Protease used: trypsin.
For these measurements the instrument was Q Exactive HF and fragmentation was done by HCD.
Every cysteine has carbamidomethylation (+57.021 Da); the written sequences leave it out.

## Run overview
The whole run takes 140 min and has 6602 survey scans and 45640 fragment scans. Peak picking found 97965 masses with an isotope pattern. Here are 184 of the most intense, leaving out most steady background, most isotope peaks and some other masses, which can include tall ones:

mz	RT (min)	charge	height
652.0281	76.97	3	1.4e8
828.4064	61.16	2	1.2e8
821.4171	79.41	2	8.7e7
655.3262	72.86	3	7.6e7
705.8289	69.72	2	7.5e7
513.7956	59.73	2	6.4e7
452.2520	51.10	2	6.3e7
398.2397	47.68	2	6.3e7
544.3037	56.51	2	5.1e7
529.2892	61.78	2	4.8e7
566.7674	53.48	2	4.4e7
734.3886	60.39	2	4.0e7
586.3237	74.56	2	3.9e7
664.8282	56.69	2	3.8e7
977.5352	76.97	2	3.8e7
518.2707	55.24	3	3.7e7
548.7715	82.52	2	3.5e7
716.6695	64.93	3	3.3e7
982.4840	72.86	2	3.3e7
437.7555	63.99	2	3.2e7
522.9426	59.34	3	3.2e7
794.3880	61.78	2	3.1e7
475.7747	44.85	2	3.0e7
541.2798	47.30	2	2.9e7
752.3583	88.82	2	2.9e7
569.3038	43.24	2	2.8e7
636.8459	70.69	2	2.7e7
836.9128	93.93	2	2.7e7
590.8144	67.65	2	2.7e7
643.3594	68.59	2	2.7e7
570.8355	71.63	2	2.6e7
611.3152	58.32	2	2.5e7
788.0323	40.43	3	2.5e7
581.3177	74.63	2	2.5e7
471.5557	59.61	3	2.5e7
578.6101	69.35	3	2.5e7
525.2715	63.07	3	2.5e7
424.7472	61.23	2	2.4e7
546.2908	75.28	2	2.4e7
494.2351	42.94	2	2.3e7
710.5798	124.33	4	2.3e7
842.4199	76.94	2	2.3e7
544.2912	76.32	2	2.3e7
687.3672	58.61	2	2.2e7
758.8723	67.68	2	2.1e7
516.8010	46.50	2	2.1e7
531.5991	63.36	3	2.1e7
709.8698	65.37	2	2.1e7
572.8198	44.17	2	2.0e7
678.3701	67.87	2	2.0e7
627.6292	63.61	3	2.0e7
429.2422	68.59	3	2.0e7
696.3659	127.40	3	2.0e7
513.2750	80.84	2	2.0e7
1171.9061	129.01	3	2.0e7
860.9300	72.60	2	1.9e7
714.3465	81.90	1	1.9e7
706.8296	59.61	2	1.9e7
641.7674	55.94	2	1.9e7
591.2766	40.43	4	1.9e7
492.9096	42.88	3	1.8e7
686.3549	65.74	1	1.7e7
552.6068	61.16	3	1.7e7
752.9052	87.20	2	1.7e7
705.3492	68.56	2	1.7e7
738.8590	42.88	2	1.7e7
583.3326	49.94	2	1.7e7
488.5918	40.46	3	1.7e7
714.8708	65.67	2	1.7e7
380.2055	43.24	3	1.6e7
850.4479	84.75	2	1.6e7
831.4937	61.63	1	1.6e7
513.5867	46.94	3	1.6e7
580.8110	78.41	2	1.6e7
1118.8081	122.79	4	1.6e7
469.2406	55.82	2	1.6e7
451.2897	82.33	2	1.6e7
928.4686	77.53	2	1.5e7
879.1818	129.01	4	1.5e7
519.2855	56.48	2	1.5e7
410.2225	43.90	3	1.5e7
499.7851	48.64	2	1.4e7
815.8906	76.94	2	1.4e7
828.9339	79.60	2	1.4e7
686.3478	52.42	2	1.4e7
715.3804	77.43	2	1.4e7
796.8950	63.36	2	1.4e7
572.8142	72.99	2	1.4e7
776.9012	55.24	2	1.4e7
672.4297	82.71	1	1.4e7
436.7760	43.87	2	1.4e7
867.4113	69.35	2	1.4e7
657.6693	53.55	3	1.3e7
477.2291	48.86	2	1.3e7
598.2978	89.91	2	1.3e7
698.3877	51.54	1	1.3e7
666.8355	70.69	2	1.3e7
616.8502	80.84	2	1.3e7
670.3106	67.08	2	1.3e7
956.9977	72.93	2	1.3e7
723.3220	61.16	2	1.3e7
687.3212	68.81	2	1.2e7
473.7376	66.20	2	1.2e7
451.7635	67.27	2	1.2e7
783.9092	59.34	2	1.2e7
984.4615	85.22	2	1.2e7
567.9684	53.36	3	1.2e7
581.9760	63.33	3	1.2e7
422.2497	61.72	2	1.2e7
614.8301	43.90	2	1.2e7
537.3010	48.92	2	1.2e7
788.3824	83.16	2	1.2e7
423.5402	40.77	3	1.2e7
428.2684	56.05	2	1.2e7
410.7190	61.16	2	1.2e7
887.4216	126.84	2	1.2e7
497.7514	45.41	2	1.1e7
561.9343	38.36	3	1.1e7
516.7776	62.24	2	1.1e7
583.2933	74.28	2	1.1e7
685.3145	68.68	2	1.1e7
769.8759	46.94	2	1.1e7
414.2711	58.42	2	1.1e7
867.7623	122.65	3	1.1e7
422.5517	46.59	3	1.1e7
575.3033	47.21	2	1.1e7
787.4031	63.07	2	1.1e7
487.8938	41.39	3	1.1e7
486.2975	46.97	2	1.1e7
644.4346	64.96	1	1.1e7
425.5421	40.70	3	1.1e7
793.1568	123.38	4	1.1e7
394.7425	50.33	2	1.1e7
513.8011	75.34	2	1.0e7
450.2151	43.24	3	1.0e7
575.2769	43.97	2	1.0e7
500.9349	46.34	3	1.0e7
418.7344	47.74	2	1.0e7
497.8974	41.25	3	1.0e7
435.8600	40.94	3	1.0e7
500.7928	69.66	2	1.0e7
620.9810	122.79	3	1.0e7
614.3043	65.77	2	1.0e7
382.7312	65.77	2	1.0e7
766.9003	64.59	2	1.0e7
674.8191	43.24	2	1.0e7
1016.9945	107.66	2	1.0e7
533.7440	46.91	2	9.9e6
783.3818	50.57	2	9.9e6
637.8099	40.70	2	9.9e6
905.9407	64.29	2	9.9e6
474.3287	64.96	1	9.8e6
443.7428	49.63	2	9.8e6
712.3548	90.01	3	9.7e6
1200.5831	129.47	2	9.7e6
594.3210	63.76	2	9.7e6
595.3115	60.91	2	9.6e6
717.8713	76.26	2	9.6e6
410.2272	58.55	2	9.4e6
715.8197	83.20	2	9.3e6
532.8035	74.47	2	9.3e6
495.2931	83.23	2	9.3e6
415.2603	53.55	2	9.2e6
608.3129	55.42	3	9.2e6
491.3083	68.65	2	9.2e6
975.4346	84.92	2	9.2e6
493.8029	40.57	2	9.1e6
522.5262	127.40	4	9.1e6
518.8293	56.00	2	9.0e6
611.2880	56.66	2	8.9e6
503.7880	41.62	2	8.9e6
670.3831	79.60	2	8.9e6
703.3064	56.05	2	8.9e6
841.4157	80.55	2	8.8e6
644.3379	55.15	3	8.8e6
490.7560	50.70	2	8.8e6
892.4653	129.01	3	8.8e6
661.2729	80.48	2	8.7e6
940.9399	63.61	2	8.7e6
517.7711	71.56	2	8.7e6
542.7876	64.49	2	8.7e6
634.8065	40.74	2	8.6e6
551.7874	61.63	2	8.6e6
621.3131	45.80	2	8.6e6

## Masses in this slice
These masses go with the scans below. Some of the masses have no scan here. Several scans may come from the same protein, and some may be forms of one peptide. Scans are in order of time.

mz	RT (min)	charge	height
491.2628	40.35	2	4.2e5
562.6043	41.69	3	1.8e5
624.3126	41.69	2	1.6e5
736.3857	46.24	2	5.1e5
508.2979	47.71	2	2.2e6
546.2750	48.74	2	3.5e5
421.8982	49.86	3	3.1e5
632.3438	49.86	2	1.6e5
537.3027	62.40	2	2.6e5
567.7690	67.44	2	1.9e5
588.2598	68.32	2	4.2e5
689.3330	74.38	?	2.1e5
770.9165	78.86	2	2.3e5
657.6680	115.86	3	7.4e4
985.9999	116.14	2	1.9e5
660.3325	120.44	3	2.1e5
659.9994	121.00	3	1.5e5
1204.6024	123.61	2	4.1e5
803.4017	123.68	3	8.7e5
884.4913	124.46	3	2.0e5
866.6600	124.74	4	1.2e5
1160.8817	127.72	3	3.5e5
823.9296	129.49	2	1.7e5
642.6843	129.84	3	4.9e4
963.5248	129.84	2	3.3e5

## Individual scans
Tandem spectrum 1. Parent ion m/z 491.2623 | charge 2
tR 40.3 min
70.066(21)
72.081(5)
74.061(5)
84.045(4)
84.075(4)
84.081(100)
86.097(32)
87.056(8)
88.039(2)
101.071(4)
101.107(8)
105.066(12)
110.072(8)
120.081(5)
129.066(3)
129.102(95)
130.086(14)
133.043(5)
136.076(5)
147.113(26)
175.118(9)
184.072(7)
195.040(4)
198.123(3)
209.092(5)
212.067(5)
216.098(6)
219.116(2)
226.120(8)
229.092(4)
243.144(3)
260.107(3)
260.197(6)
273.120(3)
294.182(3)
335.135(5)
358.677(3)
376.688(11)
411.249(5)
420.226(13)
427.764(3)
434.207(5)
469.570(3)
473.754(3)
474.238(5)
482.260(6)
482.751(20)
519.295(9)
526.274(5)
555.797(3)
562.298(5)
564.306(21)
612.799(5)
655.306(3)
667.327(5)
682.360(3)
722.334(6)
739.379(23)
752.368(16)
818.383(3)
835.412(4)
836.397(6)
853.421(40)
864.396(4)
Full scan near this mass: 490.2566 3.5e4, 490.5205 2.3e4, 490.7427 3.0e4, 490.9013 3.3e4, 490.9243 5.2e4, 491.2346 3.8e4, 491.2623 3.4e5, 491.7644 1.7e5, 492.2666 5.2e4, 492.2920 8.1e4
Peak labels:
| m/z | ion |
|---|---|
| 147.113 | y1+ |
| 260.197 | y2+ |
| 420.226 | y3+ |
| 519.295 | y4+ |
| 682.360 | y5+ |
| 739.379 | y6+ |
| 853.421 | y7+ |
| 243.144 | b2+ |
| 562.298 | b5+ |
| 722.334 | b6+ |
| 835.412 | b7+ |
| 129.102 | y1-H2O+ |
| 130.086 | y1-NH3+ |
| 836.397 | y7-NH3+ |
| 226.120 | b2-NH3+ |
| 818.383 | b7-NH3+ |
| 101.107 | a1+ |
| 482.260 | p-H2O++ |
| 482.751 | p-NH3++ |
| 335.135 | int NGY |
| 72.081 | imm. V |
| 84.081 | imm. K-NH3 |
| 86.097 | imm. L/I |
| 87.056 | imm. N |
| 133.043 | imm. C(cam) |
| 136.076 | imm. Y |
Shortlist:
#1 KNGYVCIK [99%]

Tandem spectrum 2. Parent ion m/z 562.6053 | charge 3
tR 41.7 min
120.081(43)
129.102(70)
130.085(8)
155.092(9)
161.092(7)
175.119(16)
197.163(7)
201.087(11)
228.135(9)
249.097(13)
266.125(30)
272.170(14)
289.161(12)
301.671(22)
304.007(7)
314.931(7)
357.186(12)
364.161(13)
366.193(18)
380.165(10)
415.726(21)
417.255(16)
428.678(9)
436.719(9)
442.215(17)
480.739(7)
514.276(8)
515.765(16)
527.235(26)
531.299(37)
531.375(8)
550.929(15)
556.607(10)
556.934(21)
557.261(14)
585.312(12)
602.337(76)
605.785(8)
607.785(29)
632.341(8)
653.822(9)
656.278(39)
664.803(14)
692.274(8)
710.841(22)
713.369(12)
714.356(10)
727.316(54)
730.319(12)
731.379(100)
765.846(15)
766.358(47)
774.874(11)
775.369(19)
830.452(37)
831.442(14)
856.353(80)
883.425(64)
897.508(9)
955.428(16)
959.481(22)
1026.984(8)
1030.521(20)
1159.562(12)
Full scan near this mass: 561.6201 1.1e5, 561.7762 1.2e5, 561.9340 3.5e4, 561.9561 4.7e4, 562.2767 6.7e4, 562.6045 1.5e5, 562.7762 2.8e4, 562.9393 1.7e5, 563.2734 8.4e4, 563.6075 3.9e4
Peak labels:
| m/z | ion |
|---|---|
| 175.119 | y1+ |
| 289.161 | y2+ |
| 417.255 | y3+ |
| 531.299 | y4+ |
| 602.337 | y5+ |
| 301.671 | y5++ |
| 830.452 | y7+ |
| 415.726 | y7++ |
| 959.481 | y8+ |
| 1030.521 | y9+ |
| 515.765 | y9++ |
| 1159.562 | y10+ |
| 653.822 | y11++ |
| 710.841 | y12++ |
| 774.874 | y13++ |
| 266.125 | b2+ |
| 380.165 | b3+ |
| 527.235 | b4+ |
| 656.278 | b5+ |
| 727.316 | b6+ |
| 364.161 | b6++ |
| 856.353 | b7+ |
| 428.678 | b7++ |
| 514.276 | y4-NH3+ |
| 585.312 | y5-NH3+ |
| 766.358 | y13-NH3++ |
| 249.097 | b2-NH3+ |
| 556.607 | p-H2O+++ |
| 556.934 | p-NH3+++ |
| 201.087 | int EA |
| 357.186 | int NKN |
| 120.081 | imm. F |
| 775.369 | y13++ iso1 |
Shortlist:
#1 HQNFEAELDANKNR [99%]

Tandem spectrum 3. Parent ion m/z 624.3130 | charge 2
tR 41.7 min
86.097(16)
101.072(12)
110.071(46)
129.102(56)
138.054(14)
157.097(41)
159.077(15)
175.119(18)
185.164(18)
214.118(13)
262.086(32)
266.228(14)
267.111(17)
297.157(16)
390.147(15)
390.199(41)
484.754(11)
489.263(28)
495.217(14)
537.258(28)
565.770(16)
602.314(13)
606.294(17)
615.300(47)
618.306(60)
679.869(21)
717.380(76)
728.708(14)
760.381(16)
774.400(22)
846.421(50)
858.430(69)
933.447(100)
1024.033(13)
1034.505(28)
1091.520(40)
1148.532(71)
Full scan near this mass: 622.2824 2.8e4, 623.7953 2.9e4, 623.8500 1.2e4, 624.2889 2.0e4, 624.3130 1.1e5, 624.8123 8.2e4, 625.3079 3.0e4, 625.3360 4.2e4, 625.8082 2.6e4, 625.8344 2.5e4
Peak labels:
| m/z | ion |
|---|---|
| 390.199 | y3+ |
| 489.263 | y4+ |
| 618.306 | y5+ |
| 717.380 | y6+ |
| 846.421 | y7+ |
| 933.447 | y8+ |
| 1034.505 | y9+ |
| 1091.520 | y10+ |
| 1148.532 | y11+ |
| 157.097 | b2+ |
| 214.118 | b3+ |
| 858.430 | b9+ |
| 537.258 | y10-H2O++ |
| 565.770 | y11-H2O++ |
| 297.157 | b4-H2O+ |
| 129.102 | a2+ |
| 615.300 | p-H2O++ |
| 159.077 | int GT |
Shortlist:
#1 VGGTSEVEVNEK [99%]

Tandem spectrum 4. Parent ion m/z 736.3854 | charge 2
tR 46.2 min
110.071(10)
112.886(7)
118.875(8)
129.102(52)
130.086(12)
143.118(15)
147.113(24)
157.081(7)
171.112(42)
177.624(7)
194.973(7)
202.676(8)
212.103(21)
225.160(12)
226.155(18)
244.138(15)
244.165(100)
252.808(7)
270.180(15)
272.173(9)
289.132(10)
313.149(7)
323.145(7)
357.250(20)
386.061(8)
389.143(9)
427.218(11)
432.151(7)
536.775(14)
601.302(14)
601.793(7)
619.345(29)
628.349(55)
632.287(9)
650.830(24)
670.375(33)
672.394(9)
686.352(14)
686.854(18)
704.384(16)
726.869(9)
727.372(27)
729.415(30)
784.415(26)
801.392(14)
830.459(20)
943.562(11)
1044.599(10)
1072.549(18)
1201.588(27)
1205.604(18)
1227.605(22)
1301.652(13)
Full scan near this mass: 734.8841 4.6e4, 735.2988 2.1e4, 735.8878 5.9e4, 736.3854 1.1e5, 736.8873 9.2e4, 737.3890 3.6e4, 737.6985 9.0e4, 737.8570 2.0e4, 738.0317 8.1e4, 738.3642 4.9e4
Peak labels:
| m/z | ion |
|---|---|
| 147.113 | y1+ |
| 244.165 | y2+ |
| 357.250 | y3+ |
| 670.375 | y6+ |
| 784.415 | y7+ |
| 1072.549 | y9+ |
| 536.775 | y9++ |
| 1201.588 | y10+ |
| 601.302 | y10++ |
| 650.830 | y11++ |
| 686.352 | y12++ |
| 171.112 | b2+ |
| 270.180 | b3+ |
| 801.392 | b7+ |
| 1227.605 | b11+ |
| 129.102 | y1-H2O+ |
| 130.086 | y1-NH3+ |
| 226.155 | y2-H2O+ |
| 143.118 | a2+ |
| 726.869 | p-H2O++ |
| 727.372 | p-NH3++ |
| 212.103 | int NP |
| 289.132 | int CK |
| 427.218 | int PSEL |
| 686.854 | y12++ iso1 |
Shortlist:
#1 VAVECKNPSELPK with an M+1 precursor [99%]

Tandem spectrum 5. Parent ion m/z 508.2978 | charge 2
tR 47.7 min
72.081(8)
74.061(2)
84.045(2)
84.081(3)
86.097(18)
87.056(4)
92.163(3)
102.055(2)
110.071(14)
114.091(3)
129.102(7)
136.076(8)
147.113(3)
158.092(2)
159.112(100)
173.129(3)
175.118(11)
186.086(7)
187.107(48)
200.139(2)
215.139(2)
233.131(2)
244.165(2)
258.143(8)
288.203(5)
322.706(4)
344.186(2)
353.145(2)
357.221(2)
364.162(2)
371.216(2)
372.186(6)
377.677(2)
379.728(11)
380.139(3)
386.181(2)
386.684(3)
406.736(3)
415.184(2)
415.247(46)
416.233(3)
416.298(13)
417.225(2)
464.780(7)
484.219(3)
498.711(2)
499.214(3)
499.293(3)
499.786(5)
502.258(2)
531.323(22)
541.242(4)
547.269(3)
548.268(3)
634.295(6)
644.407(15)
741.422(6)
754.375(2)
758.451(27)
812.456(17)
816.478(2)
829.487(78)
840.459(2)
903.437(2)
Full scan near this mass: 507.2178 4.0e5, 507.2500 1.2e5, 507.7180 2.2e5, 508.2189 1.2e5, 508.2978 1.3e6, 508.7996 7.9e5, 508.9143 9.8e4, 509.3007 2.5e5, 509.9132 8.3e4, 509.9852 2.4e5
Peak labels:
| m/z | ion |
|---|---|
| 175.118 | y1+ |
| 288.203 | y2+ |
| 416.298 | y3+ |
| 531.323 | y4+ |
| 644.407 | y5+ |
| 322.706 | y5++ |
| 758.451 | y6+ |
| 379.728 | y6++ |
| 829.487 | y7+ |
| 415.247 | y7++ |
| 464.780 | y8++ |
| 187.107 | b2+ |
| 258.143 | b3+ |
| 372.186 | b4+ |
| 158.092 | y1-NH3+ |
| 741.422 | y6-NH3+ |
| 371.216 | y6-NH3++ |
| 812.456 | y7-NH3+ |
| 406.736 | y7-NH3++ |
| 159.112 | a2+ |
| 499.293 | p-H2O++ |
| 499.786 | p-NH3++ |
| 186.086 | int AN |
| 72.081 | imm. V |
| 84.081 | imm. K-NH3 |
| 86.097 | imm. L/I |
| 87.056 | imm. N |
Shortlist:
#1 SVANIDKLR [50%]
#2 SVANLDKLR [50%]

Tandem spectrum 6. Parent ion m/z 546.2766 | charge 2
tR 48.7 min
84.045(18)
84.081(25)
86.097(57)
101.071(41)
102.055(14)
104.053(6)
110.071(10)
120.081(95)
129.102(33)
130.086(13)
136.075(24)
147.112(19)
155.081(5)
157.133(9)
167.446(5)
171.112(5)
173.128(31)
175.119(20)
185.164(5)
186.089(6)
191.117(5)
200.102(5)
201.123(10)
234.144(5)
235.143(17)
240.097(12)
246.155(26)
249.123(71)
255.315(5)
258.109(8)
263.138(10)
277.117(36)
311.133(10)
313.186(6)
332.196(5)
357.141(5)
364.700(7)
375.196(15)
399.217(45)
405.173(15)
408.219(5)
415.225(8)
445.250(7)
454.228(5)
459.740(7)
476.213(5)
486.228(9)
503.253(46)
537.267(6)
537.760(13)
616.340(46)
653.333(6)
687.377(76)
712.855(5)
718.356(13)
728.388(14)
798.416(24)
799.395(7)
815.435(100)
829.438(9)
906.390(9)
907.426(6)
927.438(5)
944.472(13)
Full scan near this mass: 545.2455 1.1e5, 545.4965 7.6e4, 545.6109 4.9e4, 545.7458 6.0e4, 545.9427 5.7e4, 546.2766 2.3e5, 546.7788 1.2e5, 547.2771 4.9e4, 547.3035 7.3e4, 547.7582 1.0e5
Peak labels:
| m/z | ion |
|---|---|
| 175.119 | y1+ |
| 246.155 | y2+ |
| 375.196 | y3+ |
| 503.253 | y4+ |
| 616.340 | y5+ |
| 687.377 | y6+ |
| 815.435 | y7+ |
| 408.219 | y7++ |
| 944.472 | y8+ |
| 277.117 | b2+ |
| 405.173 | b3+ |
| 476.213 | b4+ |
| 486.228 | y4-NH3+ |
| 798.416 | y7-NH3+ |
| 399.217 | y7-H2O++ |
| 927.438 | y8-NH3+ |
| 249.123 | a2+ |
| 537.267 | p-H2O++ |
| 537.760 | p-NH3++ |
| 200.102 | int QA |
| 240.097 | int EQ-H2O |
| 258.109 | int EQ |
| 313.186 | int QAL |
| 84.045 | imm. E-H2O |
| 86.097 | imm. L/I |
| 101.071 | imm. Q |
| 102.055 | imm. E |
| 120.081 | imm. F |
Shortlist:
#1 FEQALQEAR [65%]
#2 FQEALQEAR [5%]

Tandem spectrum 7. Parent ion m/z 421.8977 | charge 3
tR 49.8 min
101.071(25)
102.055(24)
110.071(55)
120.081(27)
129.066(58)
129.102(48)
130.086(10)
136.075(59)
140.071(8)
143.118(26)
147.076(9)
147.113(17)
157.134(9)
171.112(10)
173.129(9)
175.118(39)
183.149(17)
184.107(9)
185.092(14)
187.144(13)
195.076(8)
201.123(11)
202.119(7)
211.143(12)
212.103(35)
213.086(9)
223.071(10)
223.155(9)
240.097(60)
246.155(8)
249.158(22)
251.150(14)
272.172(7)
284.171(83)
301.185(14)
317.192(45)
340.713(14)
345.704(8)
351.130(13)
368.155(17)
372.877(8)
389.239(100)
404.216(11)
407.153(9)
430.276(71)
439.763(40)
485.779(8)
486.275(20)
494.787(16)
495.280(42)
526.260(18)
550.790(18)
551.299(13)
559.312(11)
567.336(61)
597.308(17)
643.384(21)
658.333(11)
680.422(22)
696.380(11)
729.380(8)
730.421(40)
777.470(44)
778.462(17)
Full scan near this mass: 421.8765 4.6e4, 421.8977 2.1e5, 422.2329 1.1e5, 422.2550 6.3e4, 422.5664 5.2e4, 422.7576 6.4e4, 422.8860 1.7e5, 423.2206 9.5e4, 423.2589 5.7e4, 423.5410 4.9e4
Peak labels:
| m/z | ion |
|---|---|
| 175.118 | y1+ |
| 246.155 | y2+ |
| 317.192 | y3+ |
| 430.276 | y4+ |
| 567.336 | y5+ |
| 284.171 | y5++ |
| 680.422 | y6+ |
| 340.713 | y6++ |
| 777.470 | y7+ |
| 389.239 | y7++ |
| 439.763 | y8++ |
| 494.787 | y9-H2O++ |
| 495.280 | y9-NH3++ |
| 559.312 | y10-NH3++ |
| 240.097 | b2-H2O+ |
| 368.155 | b3-H2O+ |
| 102.055 | a1+ |
| 183.149 | int PL-CO |
| 211.143 | int PL |
| 223.155 | int LH-CO |
| 251.150 | int LH |
| 101.071 | imm. Q |
| 110.071 | imm. H |
Shortlist:
#1 EQQTPLHIAAR [99%]

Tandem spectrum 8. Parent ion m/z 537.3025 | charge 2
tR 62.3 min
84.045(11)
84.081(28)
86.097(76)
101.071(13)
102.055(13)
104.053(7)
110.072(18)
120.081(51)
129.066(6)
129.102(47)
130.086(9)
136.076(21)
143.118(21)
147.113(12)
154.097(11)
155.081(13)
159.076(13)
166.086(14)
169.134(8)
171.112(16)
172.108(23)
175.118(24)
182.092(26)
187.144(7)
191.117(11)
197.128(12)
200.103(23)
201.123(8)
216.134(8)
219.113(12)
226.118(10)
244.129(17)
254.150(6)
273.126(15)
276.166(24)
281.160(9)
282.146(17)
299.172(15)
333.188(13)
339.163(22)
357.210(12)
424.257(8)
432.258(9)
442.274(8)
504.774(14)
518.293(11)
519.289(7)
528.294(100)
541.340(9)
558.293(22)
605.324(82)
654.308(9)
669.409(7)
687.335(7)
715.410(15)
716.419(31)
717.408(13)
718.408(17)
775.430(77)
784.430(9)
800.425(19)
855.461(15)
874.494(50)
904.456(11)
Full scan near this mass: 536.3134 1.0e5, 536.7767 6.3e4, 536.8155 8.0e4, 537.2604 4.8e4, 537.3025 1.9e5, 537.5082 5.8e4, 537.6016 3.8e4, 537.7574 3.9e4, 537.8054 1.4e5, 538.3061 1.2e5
Peak labels:
| m/z | ion |
|---|---|
| 175.118 | y1+ |
| 276.166 | y2+ |
| 518.293 | y4+ |
| 605.324 | y5+ |
| 718.408 | y6+ |
| 775.430 | y7+ |
| 874.494 | y8+ |
| 200.103 | b2+ |
| 299.172 | b3+ |
| 182.092 | b2-H2O+ |
| 281.160 | b3-H2O+ |
| 282.146 | b3-NH3+ |
| 339.163 | b4-NH3+ |
| 101.071 | a1+ |
| 172.108 | a2+ |
| 528.294 | p-H2O++ |
| 143.118 | int AV-CO |
| 171.112 | int AV |
| 201.123 | int IS |
| 357.210 | int VGIS |
| 84.045 | imm. E-H2O |
| 86.097 | imm. L/I |
| 102.055 | imm. E |
Shortlist:
#1 QAVGISLETR [99%]

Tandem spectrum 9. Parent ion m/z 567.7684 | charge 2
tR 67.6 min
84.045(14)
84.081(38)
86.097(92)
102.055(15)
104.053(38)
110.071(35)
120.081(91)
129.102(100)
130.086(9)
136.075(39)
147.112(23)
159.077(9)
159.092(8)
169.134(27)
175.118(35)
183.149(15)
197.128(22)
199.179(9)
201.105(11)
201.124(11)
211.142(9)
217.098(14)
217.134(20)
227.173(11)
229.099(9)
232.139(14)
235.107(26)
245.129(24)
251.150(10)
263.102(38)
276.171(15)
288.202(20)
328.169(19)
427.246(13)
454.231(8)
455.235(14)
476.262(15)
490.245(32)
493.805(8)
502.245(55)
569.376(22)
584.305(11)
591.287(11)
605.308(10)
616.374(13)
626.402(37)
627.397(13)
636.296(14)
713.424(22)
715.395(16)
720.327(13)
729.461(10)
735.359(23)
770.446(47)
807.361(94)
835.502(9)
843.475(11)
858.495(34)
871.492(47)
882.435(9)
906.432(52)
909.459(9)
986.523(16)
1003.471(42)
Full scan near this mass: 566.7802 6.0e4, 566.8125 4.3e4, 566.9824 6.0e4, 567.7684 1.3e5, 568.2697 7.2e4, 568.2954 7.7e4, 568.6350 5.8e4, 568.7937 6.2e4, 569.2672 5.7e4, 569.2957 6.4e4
Peak labels:
| m/z | ion |
|---|---|
| 175.118 | y1+ |
| 232.139 | y2+ |
| 476.262 | y4+ |
| 591.287 | y5+ |
| 720.327 | y6+ |
| 807.361 | y7+ |
| 906.432 | y8+ |
| 1003.471 | y9+ |
| 502.245 | y9++ |
| 229.099 | b2+ |
| 328.169 | b3+ |
| 201.105 | a2+ |
| 84.045 | imm. E-H2O |
| 86.097 | imm. L/I |
| 102.055 | imm. E |
| 104.053 | imm. M |
Shortlist:
#1 MPVSEDMLGR [99%]

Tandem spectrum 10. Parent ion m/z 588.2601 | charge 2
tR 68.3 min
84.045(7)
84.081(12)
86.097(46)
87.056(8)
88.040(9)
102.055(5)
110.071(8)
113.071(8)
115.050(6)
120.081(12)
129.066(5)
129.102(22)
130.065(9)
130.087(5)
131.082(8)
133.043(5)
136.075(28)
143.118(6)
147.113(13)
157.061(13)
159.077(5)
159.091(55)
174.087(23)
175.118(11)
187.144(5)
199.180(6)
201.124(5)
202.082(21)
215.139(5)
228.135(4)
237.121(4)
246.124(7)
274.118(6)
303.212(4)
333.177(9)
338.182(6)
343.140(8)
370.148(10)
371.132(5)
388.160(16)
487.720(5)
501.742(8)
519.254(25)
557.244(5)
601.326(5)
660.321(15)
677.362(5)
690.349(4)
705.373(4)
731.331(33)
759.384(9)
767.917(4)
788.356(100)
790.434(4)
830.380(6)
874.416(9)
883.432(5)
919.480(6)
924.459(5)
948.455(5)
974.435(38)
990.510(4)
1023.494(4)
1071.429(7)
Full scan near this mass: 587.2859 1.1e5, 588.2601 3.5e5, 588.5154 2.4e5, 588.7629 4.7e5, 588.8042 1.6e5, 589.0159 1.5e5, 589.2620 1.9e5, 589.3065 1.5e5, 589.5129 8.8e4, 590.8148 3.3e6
Peak labels:
| m/z | ion |
|---|---|
| 147.113 | y1+ |
| 333.177 | y3+ |
| 519.254 | y4+ |
| 731.331 | y6+ |
| 788.356 | y7+ |
| 974.435 | y8+ |
| 487.720 | y8++ |
| 202.082 | b2+ |
| 388.160 | b3+ |
| 129.102 | y1-H2O+ |
| 130.087 | y1-NH3+ |
| 370.148 | b3-H2O+ |
| 371.132 | b3-NH3+ |
| 87.056 | a1+ |
| 174.087 | a2+ |
| 246.124 | int SW-CO |
| 274.118 | int SW |
| 84.045 | imm. E-H2O |
| 84.081 | imm. K-NH3 |
| 88.040 | imm. D |
| 102.055 | imm. E |
| 159.091 | imm. W |
Shortlist:
#1 NSWGPDWGEK [99%]

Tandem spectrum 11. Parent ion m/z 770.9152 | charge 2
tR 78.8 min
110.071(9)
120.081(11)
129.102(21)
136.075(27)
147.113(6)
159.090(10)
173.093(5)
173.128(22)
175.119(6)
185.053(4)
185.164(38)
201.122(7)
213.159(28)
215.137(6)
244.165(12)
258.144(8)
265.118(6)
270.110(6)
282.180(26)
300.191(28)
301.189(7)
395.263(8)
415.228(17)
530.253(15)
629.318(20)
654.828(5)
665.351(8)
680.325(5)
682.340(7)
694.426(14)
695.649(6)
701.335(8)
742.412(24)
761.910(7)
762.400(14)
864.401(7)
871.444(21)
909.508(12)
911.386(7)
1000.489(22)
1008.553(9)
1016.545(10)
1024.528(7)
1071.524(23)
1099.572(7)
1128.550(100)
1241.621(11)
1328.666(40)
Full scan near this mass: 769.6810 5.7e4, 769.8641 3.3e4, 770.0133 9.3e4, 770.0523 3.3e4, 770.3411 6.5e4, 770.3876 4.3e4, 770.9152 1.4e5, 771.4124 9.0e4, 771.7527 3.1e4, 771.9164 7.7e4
Peak labels:
| m/z | ion |
|---|---|
| 147.113 | y1+ |
| 244.165 | y2+ |
| 415.228 | y4+ |
| 530.253 | y5+ |
| 629.318 | y6+ |
| 742.412 | y7+ |
| 871.444 | y8+ |
| 1000.489 | y9+ |
| 1071.524 | y10+ |
| 1128.550 | y11+ |
| 1241.621 | y12+ |
| 1328.666 | y13+ |
| 213.159 | b2+ |
| 300.191 | b3+ |
| 129.102 | y1-H2O+ |
| 282.180 | b3-H2O+ |
| 395.263 | b4-H2O+ |
| 185.164 | a2+ |
| 761.910 | p-H2O++ |
| 762.400 | p-NH3++ |
| 173.128 | int SI-CO |
| 201.122 | int SI |
| 258.144 | int SIG |
Shortlist:
#1 LVSIGAEEIVDGNPK [99%]

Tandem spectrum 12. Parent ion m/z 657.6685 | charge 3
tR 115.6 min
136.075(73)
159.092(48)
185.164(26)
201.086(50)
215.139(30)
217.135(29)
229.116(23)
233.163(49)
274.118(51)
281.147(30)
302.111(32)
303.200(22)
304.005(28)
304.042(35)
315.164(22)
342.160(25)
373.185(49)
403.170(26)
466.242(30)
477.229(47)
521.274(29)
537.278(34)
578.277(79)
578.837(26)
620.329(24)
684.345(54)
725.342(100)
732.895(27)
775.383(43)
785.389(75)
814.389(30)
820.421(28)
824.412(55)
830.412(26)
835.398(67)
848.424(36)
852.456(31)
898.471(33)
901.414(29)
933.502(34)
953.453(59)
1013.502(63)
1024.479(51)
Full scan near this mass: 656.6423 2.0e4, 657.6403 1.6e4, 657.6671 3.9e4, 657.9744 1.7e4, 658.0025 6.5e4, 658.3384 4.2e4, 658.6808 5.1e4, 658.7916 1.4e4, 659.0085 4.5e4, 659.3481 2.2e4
Peak labels:
| m/z | ion |
|---|---|
| 477.229 | y5+ |
| 578.277 | y6+ |
| 725.342 | y7+ |
| 824.412 | y8+ |
| 953.453 | y9+ |
| 1024.479 | y10+ |
| 848.424 | b7+ |
| 315.164 | y3-H2O+ |
| 830.412 | b7-H2O+ |
| 233.163 | a2+ |
| 373.185 | int QPF |
Shortlist:
#1 FLSQPFQVAEVFTGSEGK [90%]

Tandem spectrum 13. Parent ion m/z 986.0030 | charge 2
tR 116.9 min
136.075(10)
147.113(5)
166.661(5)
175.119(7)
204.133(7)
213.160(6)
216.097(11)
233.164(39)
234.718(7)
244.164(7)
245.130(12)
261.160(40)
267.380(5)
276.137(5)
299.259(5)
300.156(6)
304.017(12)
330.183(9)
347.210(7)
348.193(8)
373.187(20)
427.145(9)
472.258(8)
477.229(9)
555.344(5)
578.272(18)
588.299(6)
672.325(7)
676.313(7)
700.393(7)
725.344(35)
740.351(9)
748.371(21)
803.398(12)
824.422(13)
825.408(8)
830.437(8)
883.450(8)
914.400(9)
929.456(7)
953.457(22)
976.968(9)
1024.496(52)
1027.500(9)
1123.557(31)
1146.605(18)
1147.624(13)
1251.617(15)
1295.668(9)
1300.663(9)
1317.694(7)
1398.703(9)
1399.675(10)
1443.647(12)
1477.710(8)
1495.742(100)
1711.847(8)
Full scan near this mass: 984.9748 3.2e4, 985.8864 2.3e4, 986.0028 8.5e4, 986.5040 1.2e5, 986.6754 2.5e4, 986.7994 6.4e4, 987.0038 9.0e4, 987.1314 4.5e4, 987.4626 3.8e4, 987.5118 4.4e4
Same neutral mass as scan 12, at another charge. Recurring here: scan 12's y5+, y6+, y7+, y8+, y9+ and y10+.
Peak labels:
| m/z | ion |
|---|---|
| 147.113 | y1+ |
| 204.133 | y2+ |
| 477.229 | y5+ |
| 578.272 | y6+ |
| 725.344 | y7+ |
| 824.422 | y8+ |
| 953.457 | y9+ |
| 1024.496 | y10+ |
| 1123.557 | y11+ |
| 1251.617 | y12+ |
| 1398.703 | y13+ |
| 1495.742 | y14+ |
| 748.371 | y14++ |
| 261.160 | b2+ |
| 348.193 | b3+ |
| 803.398 | y15-H2O++ |
| 330.183 | b3-H2O+ |
| 1477.710 | b13-NH3+ |
| 233.164 | a2+ |
| 216.097 | int SQ |
| 245.130 | int PF |
| 300.156 | int VAE |
| 373.187 | int QPF |
| 472.258 | int PFQV |
Shortlist:
#1 FLSQPFQVAEVFTGSEGK [90%]

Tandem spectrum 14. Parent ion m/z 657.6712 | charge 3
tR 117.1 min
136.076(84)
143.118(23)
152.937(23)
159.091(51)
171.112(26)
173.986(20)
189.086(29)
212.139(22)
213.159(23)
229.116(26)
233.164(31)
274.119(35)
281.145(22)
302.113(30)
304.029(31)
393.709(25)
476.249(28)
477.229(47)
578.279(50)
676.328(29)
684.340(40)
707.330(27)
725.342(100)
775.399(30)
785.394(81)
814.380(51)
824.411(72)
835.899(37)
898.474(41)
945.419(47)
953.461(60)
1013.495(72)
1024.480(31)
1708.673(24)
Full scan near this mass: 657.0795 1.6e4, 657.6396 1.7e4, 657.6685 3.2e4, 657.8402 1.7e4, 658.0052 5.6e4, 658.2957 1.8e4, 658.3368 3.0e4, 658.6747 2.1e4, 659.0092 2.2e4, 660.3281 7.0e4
The same neutral mass as scan 13, in a different charge state and at about the same time. Recurring here: scan 13's y5+, y6+, y7+, y8+, y9+ and y10+.
Peak labels:
| m/z | ion |
|---|---|
| 477.229 | y5+ |
| 578.279 | y6+ |
| 725.342 | y7+ |
| 824.411 | y8+ |
| 953.461 | y9+ |
| 1024.480 | y10+ |
| 476.249 | b4+ |
| 707.330 | y7-H2O+ |
| 233.164 | a2+ |
Shortlist:
#1 FLSQPFQVAEVFTGSEGK [90%]

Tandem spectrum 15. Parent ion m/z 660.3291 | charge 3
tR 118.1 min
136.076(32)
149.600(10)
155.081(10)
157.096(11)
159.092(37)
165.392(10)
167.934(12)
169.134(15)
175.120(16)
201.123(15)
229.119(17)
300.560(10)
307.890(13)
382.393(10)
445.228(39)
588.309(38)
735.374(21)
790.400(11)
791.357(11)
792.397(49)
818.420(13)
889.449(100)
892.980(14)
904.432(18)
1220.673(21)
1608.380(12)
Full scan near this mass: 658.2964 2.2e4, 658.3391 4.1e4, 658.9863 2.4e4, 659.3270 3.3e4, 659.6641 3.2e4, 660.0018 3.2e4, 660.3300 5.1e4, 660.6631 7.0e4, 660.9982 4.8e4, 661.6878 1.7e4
Peak labels:
| m/z | ion |
|---|---|
| 175.120 | y1+ |
| 588.309 | y5+ |
| 735.374 | y6+ |
| 792.397 | y7+ |
| 889.449 | y8+ |
| 445.228 | y8++ |
| 818.420 | y14++ |
| 791.357 | b7+ |
| 904.432 | b8+ |
| 155.081 | int PG |
| 159.092 | imm. W |
Shortlist:
#1 VDEN[Deamidated]GKFLWPGFGENIR [95%]

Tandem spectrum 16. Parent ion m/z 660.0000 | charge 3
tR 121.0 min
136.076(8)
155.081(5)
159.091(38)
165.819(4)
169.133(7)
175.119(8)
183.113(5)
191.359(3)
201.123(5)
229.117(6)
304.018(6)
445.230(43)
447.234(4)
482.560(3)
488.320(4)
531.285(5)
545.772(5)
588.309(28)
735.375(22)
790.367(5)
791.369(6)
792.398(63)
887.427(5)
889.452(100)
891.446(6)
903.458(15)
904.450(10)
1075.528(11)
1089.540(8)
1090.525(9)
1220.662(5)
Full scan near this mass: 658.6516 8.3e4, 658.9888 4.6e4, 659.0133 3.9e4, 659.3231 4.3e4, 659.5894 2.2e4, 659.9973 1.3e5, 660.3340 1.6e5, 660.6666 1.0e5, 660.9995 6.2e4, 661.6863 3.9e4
Compared with scan 15, the neutral mass is about 0.99 Da lighter. Shared peaks include scan 15's y1+, y5+, y6+, y7+, y8+ and y8++. Moved by the same mass: that scan's b7+ to 790.367, b8+ to 903.458.
Peak labels:
| m/z | ion |
|---|---|
| 175.119 | y1+ |
| 531.285 | y4+ |
| 588.309 | y5+ |
| 735.375 | y6+ |
| 792.398 | y7+ |
| 889.452 | y8+ |
| 445.230 | y8++ |
| 1075.528 | y9+ |
| 790.367 | b7+ |
| 903.458 | b8+ |
| 1089.540 | b9+ |
| 155.081 | int PG |
| 447.234 | int NGKF |
| 159.091 | imm. W |
Shortlist:
#1 VDENGKFLWPGFGENIR [98%]

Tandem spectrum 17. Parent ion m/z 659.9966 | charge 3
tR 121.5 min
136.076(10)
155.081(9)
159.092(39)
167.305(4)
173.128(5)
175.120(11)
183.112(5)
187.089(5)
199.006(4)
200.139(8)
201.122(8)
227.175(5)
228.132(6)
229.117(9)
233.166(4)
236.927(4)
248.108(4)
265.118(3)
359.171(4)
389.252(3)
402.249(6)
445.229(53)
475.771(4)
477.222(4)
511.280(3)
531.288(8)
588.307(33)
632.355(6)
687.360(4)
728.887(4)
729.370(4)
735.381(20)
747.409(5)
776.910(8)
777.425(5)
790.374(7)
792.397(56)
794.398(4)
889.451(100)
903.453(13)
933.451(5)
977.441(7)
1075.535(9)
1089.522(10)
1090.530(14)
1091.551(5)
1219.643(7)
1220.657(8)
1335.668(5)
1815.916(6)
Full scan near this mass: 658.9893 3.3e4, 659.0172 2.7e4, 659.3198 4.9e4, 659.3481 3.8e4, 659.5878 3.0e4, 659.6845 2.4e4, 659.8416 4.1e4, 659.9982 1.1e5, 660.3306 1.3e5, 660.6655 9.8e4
The same precursor as scan 16. Shared peaks include that scan's y1+, y4+, y5+, y6+, y7+, y8+, y8++ and y9+.
Peak labels:
| m/z | ion |
|---|---|
| 175.120 | y1+ |
| 402.249 | y3+ |
| 531.288 | y4+ |
| 588.307 | y5+ |
| 735.381 | y6+ |
| 792.397 | y7+ |
| 889.451 | y8+ |
| 445.229 | y8++ |
| 1075.535 | y9+ |
| 1335.668 | y11+ |
| 790.374 | b7+ |
| 903.453 | b8+ |
| 1089.522 | b9+ |
| 155.081 | int PG |
| 200.139 | int NI-CO |
| 228.132 | int NI |
| 359.171 | int PGFG |
| 389.252 | int KFL |
| 159.092 | imm. W |
Shortlist:
#1 VDENGKFLWPGFGENIR [98%]

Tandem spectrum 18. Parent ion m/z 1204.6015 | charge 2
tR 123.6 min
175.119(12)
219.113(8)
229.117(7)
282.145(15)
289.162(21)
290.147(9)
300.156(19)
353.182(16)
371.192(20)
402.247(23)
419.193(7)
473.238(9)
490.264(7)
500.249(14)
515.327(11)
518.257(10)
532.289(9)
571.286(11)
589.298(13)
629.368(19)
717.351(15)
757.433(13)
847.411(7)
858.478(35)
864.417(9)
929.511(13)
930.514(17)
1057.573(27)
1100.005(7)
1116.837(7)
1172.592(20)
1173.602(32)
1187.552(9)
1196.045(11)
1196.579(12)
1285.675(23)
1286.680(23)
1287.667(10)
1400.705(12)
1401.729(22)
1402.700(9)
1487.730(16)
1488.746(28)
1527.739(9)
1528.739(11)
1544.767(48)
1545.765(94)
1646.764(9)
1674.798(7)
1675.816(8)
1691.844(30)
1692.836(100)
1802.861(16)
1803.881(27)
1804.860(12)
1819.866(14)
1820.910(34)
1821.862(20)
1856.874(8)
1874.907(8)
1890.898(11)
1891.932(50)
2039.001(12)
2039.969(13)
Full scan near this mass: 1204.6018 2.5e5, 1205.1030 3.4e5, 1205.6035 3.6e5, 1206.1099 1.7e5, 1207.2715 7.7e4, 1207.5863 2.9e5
Peak labels:
| m/z | ion |
|---|---|
| 175.119 | y1+ |
| 289.162 | y2+ |
| 402.247 | y3+ |
| 515.327 | y4+ |
| 629.368 | y5+ |
| 757.433 | y6+ |
| 858.478 | y7+ |
| 929.511 | y8+ |
| 1057.573 | y9+ |
| 1172.592 | y10+ |
| 1285.675 | y11+ |
| 1400.705 | y12+ |
| 1487.730 | y13+ |
| 1544.767 | y14+ |
| 1691.844 | y15+ |
| 1819.866 | y16+ |
| 1890.898 | y17+ |
| 229.117 | b2+ |
| 300.156 | b3+ |
| 371.192 | b4+ |
| 518.257 | b5+ |
| 589.298 | b6+ |
| 717.351 | b7+ |
| 864.417 | b8+ |
| 1527.739 | y14-NH3+ |
| 1674.798 | y15-NH3+ |
| 1802.861 | y16-NH3+ |
| 282.145 | b3-H2O+ |
| 353.182 | b4-H2O+ |
| 500.249 | b5-H2O+ |
| 571.286 | b6-H2O+ |
| 847.411 | b8-NH3+ |
| 490.264 | a5+ |
| 219.113 | int AF |
| 290.147 | int AAF |
| 1286.680 | y11+ iso1 |
| 1488.746 | y13+ iso1 |
| 1528.739 | y14-NH3+ iso1 |
| 1675.816 | y15-NH3+ iso1 |
Shortlist:
#1 EVAAFAQFGSDLDQATQNLLNR [99%]

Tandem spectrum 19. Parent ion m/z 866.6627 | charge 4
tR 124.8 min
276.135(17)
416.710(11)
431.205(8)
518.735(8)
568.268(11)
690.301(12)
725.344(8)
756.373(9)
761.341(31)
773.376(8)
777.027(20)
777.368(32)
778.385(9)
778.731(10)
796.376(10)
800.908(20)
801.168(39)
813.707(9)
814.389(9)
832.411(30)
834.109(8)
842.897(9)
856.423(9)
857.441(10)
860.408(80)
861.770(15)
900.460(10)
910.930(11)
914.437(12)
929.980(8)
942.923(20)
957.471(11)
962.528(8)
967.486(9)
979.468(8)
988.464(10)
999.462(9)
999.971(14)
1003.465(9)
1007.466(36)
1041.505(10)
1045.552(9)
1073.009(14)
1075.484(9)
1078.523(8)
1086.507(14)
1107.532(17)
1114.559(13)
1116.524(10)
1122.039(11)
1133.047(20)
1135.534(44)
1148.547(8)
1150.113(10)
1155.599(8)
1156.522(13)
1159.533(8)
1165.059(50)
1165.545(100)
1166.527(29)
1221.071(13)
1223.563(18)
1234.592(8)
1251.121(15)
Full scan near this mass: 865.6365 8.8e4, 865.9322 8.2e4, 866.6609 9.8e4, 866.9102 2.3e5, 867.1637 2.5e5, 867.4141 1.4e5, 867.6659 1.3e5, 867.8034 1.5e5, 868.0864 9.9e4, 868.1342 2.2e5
Peak labels:
| m/z | ion |
|---|---|
| 856.423 | y7+ |
| 957.471 | y8+ |
| 1086.507 | y9+ |
| 1223.563 | y10+ |
| 942.923 | y17++ |
| 999.462 | y18++ |
| 1073.009 | y19++ |
| 1116.524 | y20++ |
| 1165.059 | y21++ |
| 777.027 | y21+++ |
| 690.301 | b5+ |
| 761.341 | b6+ |
| 860.408 | b7+ |
| 1007.466 | b8+ |
| 1135.534 | b9+ |
| 568.268 | b9++ |
| 1107.532 | y20-H2O++ |
| 1156.522 | y21-NH3++ |
| 725.344 | b12-NH3++ |
| 832.411 | a7+ |
| 777.368 | y21+++ iso1 |
| 999.971 | y18++ iso1 |
Shortlist:
#1 FRCPEAVFQPSFLGMESSGIHETTYNSIMK [90%]

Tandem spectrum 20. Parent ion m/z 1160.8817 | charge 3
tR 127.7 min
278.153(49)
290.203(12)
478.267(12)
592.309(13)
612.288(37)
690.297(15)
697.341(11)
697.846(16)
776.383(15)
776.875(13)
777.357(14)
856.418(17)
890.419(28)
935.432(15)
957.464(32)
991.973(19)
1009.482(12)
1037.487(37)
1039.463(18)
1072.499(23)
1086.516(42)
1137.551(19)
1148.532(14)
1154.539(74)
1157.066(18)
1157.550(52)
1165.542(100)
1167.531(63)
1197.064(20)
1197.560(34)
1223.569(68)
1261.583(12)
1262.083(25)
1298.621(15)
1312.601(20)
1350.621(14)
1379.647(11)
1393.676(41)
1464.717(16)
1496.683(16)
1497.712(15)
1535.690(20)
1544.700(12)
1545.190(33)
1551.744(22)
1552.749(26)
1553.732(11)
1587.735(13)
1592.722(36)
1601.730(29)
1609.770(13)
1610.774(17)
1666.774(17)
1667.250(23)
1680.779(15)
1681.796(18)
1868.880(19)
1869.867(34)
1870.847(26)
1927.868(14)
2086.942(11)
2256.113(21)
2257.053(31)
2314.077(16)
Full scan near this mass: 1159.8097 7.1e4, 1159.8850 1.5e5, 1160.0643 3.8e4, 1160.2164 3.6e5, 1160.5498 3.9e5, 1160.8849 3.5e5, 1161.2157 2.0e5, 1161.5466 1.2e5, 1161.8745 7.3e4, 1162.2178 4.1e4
Peak labels:
| m/z | ion |
|---|---|
| 278.153 | y2+ |
| 478.267 | y4+ |
| 592.309 | y5+ |
| 856.418 | y7+ |
| 957.464 | y8+ |
| 1086.516 | y9+ |
| 1223.569 | y10+ |
| 612.288 | y10++ |
| 1393.676 | y12+ |
| 697.341 | y12++ |
| 1464.717 | y13+ |
| 1551.744 | y14+ |
| 776.383 | y14++ |
| 1680.779 | y15+ |
| 1868.880 | y17+ |
| 1157.066 | y21++ |
| 1587.735 | y28++ |
| 690.297 | b5+ |
| 890.419 | b7+ |
| 1037.487 | b8+ |
| 1165.542 | b9+ |
| 1496.683 | b12+ |
| 1609.770 | b13+ |
| 1666.774 | b14+ |
| 1148.532 | b9-NH3+ |
| 1535.690 | b27-NH3++ |
| 1137.551 | a9+ |
| 697.846 | y12++ iso1 |
| 1552.749 | y14+ iso1 |
| 1610.774 | b13+ iso1 |
| 1681.796 | y15+ iso1 |
Shortlist:
#1 FRCPESLFQPSFLGMESAGIHETTYNSIMK with an M+3 precursor [98%]

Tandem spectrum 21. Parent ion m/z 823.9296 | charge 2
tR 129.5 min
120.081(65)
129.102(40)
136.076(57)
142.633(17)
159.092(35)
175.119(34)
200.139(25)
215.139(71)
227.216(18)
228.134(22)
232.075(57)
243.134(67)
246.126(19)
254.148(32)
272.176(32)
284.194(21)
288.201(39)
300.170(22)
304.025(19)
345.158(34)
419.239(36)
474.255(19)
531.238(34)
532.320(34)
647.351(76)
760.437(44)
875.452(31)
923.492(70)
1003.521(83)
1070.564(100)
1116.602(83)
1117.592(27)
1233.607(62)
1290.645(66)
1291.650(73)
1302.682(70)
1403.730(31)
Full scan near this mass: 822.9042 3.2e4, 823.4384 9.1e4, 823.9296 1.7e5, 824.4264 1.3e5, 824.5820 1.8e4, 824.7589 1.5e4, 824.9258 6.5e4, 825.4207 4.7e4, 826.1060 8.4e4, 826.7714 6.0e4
Peak labels:
| m/z | ion |
|---|---|
| 175.119 | y1+ |
| 288.201 | y2+ |
| 647.351 | y5+ |
| 760.437 | y6+ |
| 875.452 | y7+ |
| 1003.521 | y8+ |
| 1116.602 | y9+ |
| 1302.682 | y10+ |
| 232.075 | b2+ |
| 345.158 | b3+ |
| 531.238 | b4+ |
| 159.092 | imm. W |
Shortlist:
#1 ACLWIQDLLMDLR [90%]

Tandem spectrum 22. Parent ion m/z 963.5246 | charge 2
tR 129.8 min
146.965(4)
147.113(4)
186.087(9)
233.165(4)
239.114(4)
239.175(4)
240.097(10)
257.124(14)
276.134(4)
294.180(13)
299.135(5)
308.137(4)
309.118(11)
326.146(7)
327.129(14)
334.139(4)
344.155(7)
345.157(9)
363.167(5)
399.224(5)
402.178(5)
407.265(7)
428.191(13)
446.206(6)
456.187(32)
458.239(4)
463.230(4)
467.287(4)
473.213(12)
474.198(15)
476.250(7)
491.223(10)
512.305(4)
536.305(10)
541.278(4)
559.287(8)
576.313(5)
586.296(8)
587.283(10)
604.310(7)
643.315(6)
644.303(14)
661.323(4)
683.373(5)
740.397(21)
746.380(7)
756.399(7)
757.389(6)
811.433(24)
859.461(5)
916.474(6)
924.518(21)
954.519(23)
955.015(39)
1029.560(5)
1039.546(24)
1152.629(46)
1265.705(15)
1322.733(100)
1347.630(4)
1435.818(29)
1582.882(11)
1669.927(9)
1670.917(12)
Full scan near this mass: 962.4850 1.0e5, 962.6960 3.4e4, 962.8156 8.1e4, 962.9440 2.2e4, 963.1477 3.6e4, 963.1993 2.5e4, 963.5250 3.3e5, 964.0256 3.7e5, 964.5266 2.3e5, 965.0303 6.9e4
Peak labels:
| m/z | ion |
|---|---|
| 147.113 | y1+ |
| 294.180 | y2+ |
| 407.265 | y3+ |
| 536.305 | y4+ |
| 683.373 | y5+ |
| 740.397 | y6+ |
| 811.433 | y7+ |
| 924.518 | y8+ |
| 1039.546 | y9+ |
| 1152.629 | y10+ |
| 1265.705 | y11+ |
| 1322.733 | y12+ |
| 1435.818 | y13+ |
| 1582.882 | y14+ |
| 1669.927 | y15+ |
| 186.087 | b2+ |
| 257.124 | b3+ |
| 344.155 | b4+ |
| 491.223 | b5+ |
| 604.310 | b6+ |
| 661.323 | b7+ |
| 239.114 | b3-H2O+ |
| 240.097 | b3-NH3+ |
| 326.146 | b4-H2O+ |
| 327.129 | b4-NH3+ |
| 473.213 | b5-H2O+ |
| 474.198 | b5-NH3+ |
| 586.296 | b6-H2O+ |
| 587.283 | b6-NH3+ |
| 643.315 | b7-H2O+ |
| 644.303 | b7-NH3+ |
| 756.399 | b8-H2O+ |
| 757.389 | b8-NH3+ |
| 463.230 | a5+ |
| 576.313 | a6+ |
| 954.519 | p-H2O++ |
| 955.015 | p-NH3++ |
| 276.134 | int AGF |
| 334.139 | int GFE |
| 363.167 | int GASF |
| 399.224 | int GILD |
| 1670.917 | y15+ iso1 |
Shortlist:
#1 QGASFIGILDIAGFEIFK [99%]

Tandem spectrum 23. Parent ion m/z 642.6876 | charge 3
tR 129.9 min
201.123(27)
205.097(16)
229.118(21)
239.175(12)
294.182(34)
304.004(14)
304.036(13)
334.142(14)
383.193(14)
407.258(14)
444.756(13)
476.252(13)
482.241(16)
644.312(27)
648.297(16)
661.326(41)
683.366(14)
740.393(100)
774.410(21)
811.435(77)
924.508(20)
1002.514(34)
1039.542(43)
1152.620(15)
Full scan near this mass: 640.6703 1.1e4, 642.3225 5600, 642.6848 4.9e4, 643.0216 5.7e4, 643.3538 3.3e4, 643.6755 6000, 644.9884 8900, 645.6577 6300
Same neutral mass as scan 22, at another charge and at about the same time. The peaks in common include that scan's y2+, y3+, y5+, y6+, y7+, y8+, y9+ and y10+.
Peak labels:
| m/z | ion |
|---|---|
| 294.182 | y2+ |
| 407.258 | y3+ |
| 683.366 | y5+ |
| 740.393 | y6+ |
| 811.435 | y7+ |
| 924.508 | y8+ |
| 1039.542 | y9+ |
| 1152.620 | y10+ |
| 661.326 | b7+ |
| 774.410 | b8+ |
| 1002.514 | b10+ |
| 644.312 | b7-NH3+ |
| 201.123 | int LD-CO |
| 205.097 | int GF |
| 229.118 | int LD |
Shortlist:
#1 QGASFIGILDIAGFEIFK [99%]

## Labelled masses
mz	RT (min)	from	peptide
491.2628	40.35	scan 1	KNGYVCIK
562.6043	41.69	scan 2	HQNFEAELDANKNR
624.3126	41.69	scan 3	VGGTSEVEVNEK
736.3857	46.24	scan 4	VAVECKNPSELPK with an M+1 precursor
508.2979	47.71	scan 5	SVANIDKLR (I or L uncertain)
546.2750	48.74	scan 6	FEQALQEAR (uncertain)
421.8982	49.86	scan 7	EQQTPLHIAAR
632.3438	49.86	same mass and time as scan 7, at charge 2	EQQTPLHIAAR
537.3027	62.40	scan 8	QAVGISLETR
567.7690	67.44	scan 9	MPVSEDMLGR
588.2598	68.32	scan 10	NSWGPDWGEK
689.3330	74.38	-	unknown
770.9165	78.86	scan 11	LVSIGAEEIVDGNPK
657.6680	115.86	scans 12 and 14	FLSQPFQVAEVFTGSEGK
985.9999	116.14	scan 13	FLSQPFQVAEVFTGSEGK
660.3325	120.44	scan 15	VDEN[Deamidated]GKFLWPGFGENIR
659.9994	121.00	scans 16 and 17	VDENGKFLWPGFGENIR
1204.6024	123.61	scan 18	EVAAFAQFGSDLDQATQNLLNR
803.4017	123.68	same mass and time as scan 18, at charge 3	EVAAFAQFGSDLDQATQNLLNR
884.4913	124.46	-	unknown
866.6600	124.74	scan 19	FRCPEAVFQPSFLGMESSGIHETTYNSIMK
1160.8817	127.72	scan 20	FRCPESLFQPSFLGMESAGIHETTYNSIMK with an M+3 precursor
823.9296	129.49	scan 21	ACLWIQDLLMDLR
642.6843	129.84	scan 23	QGASFIGILDIAGFEIFK
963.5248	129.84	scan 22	QGASFIGILDIAGFEIFK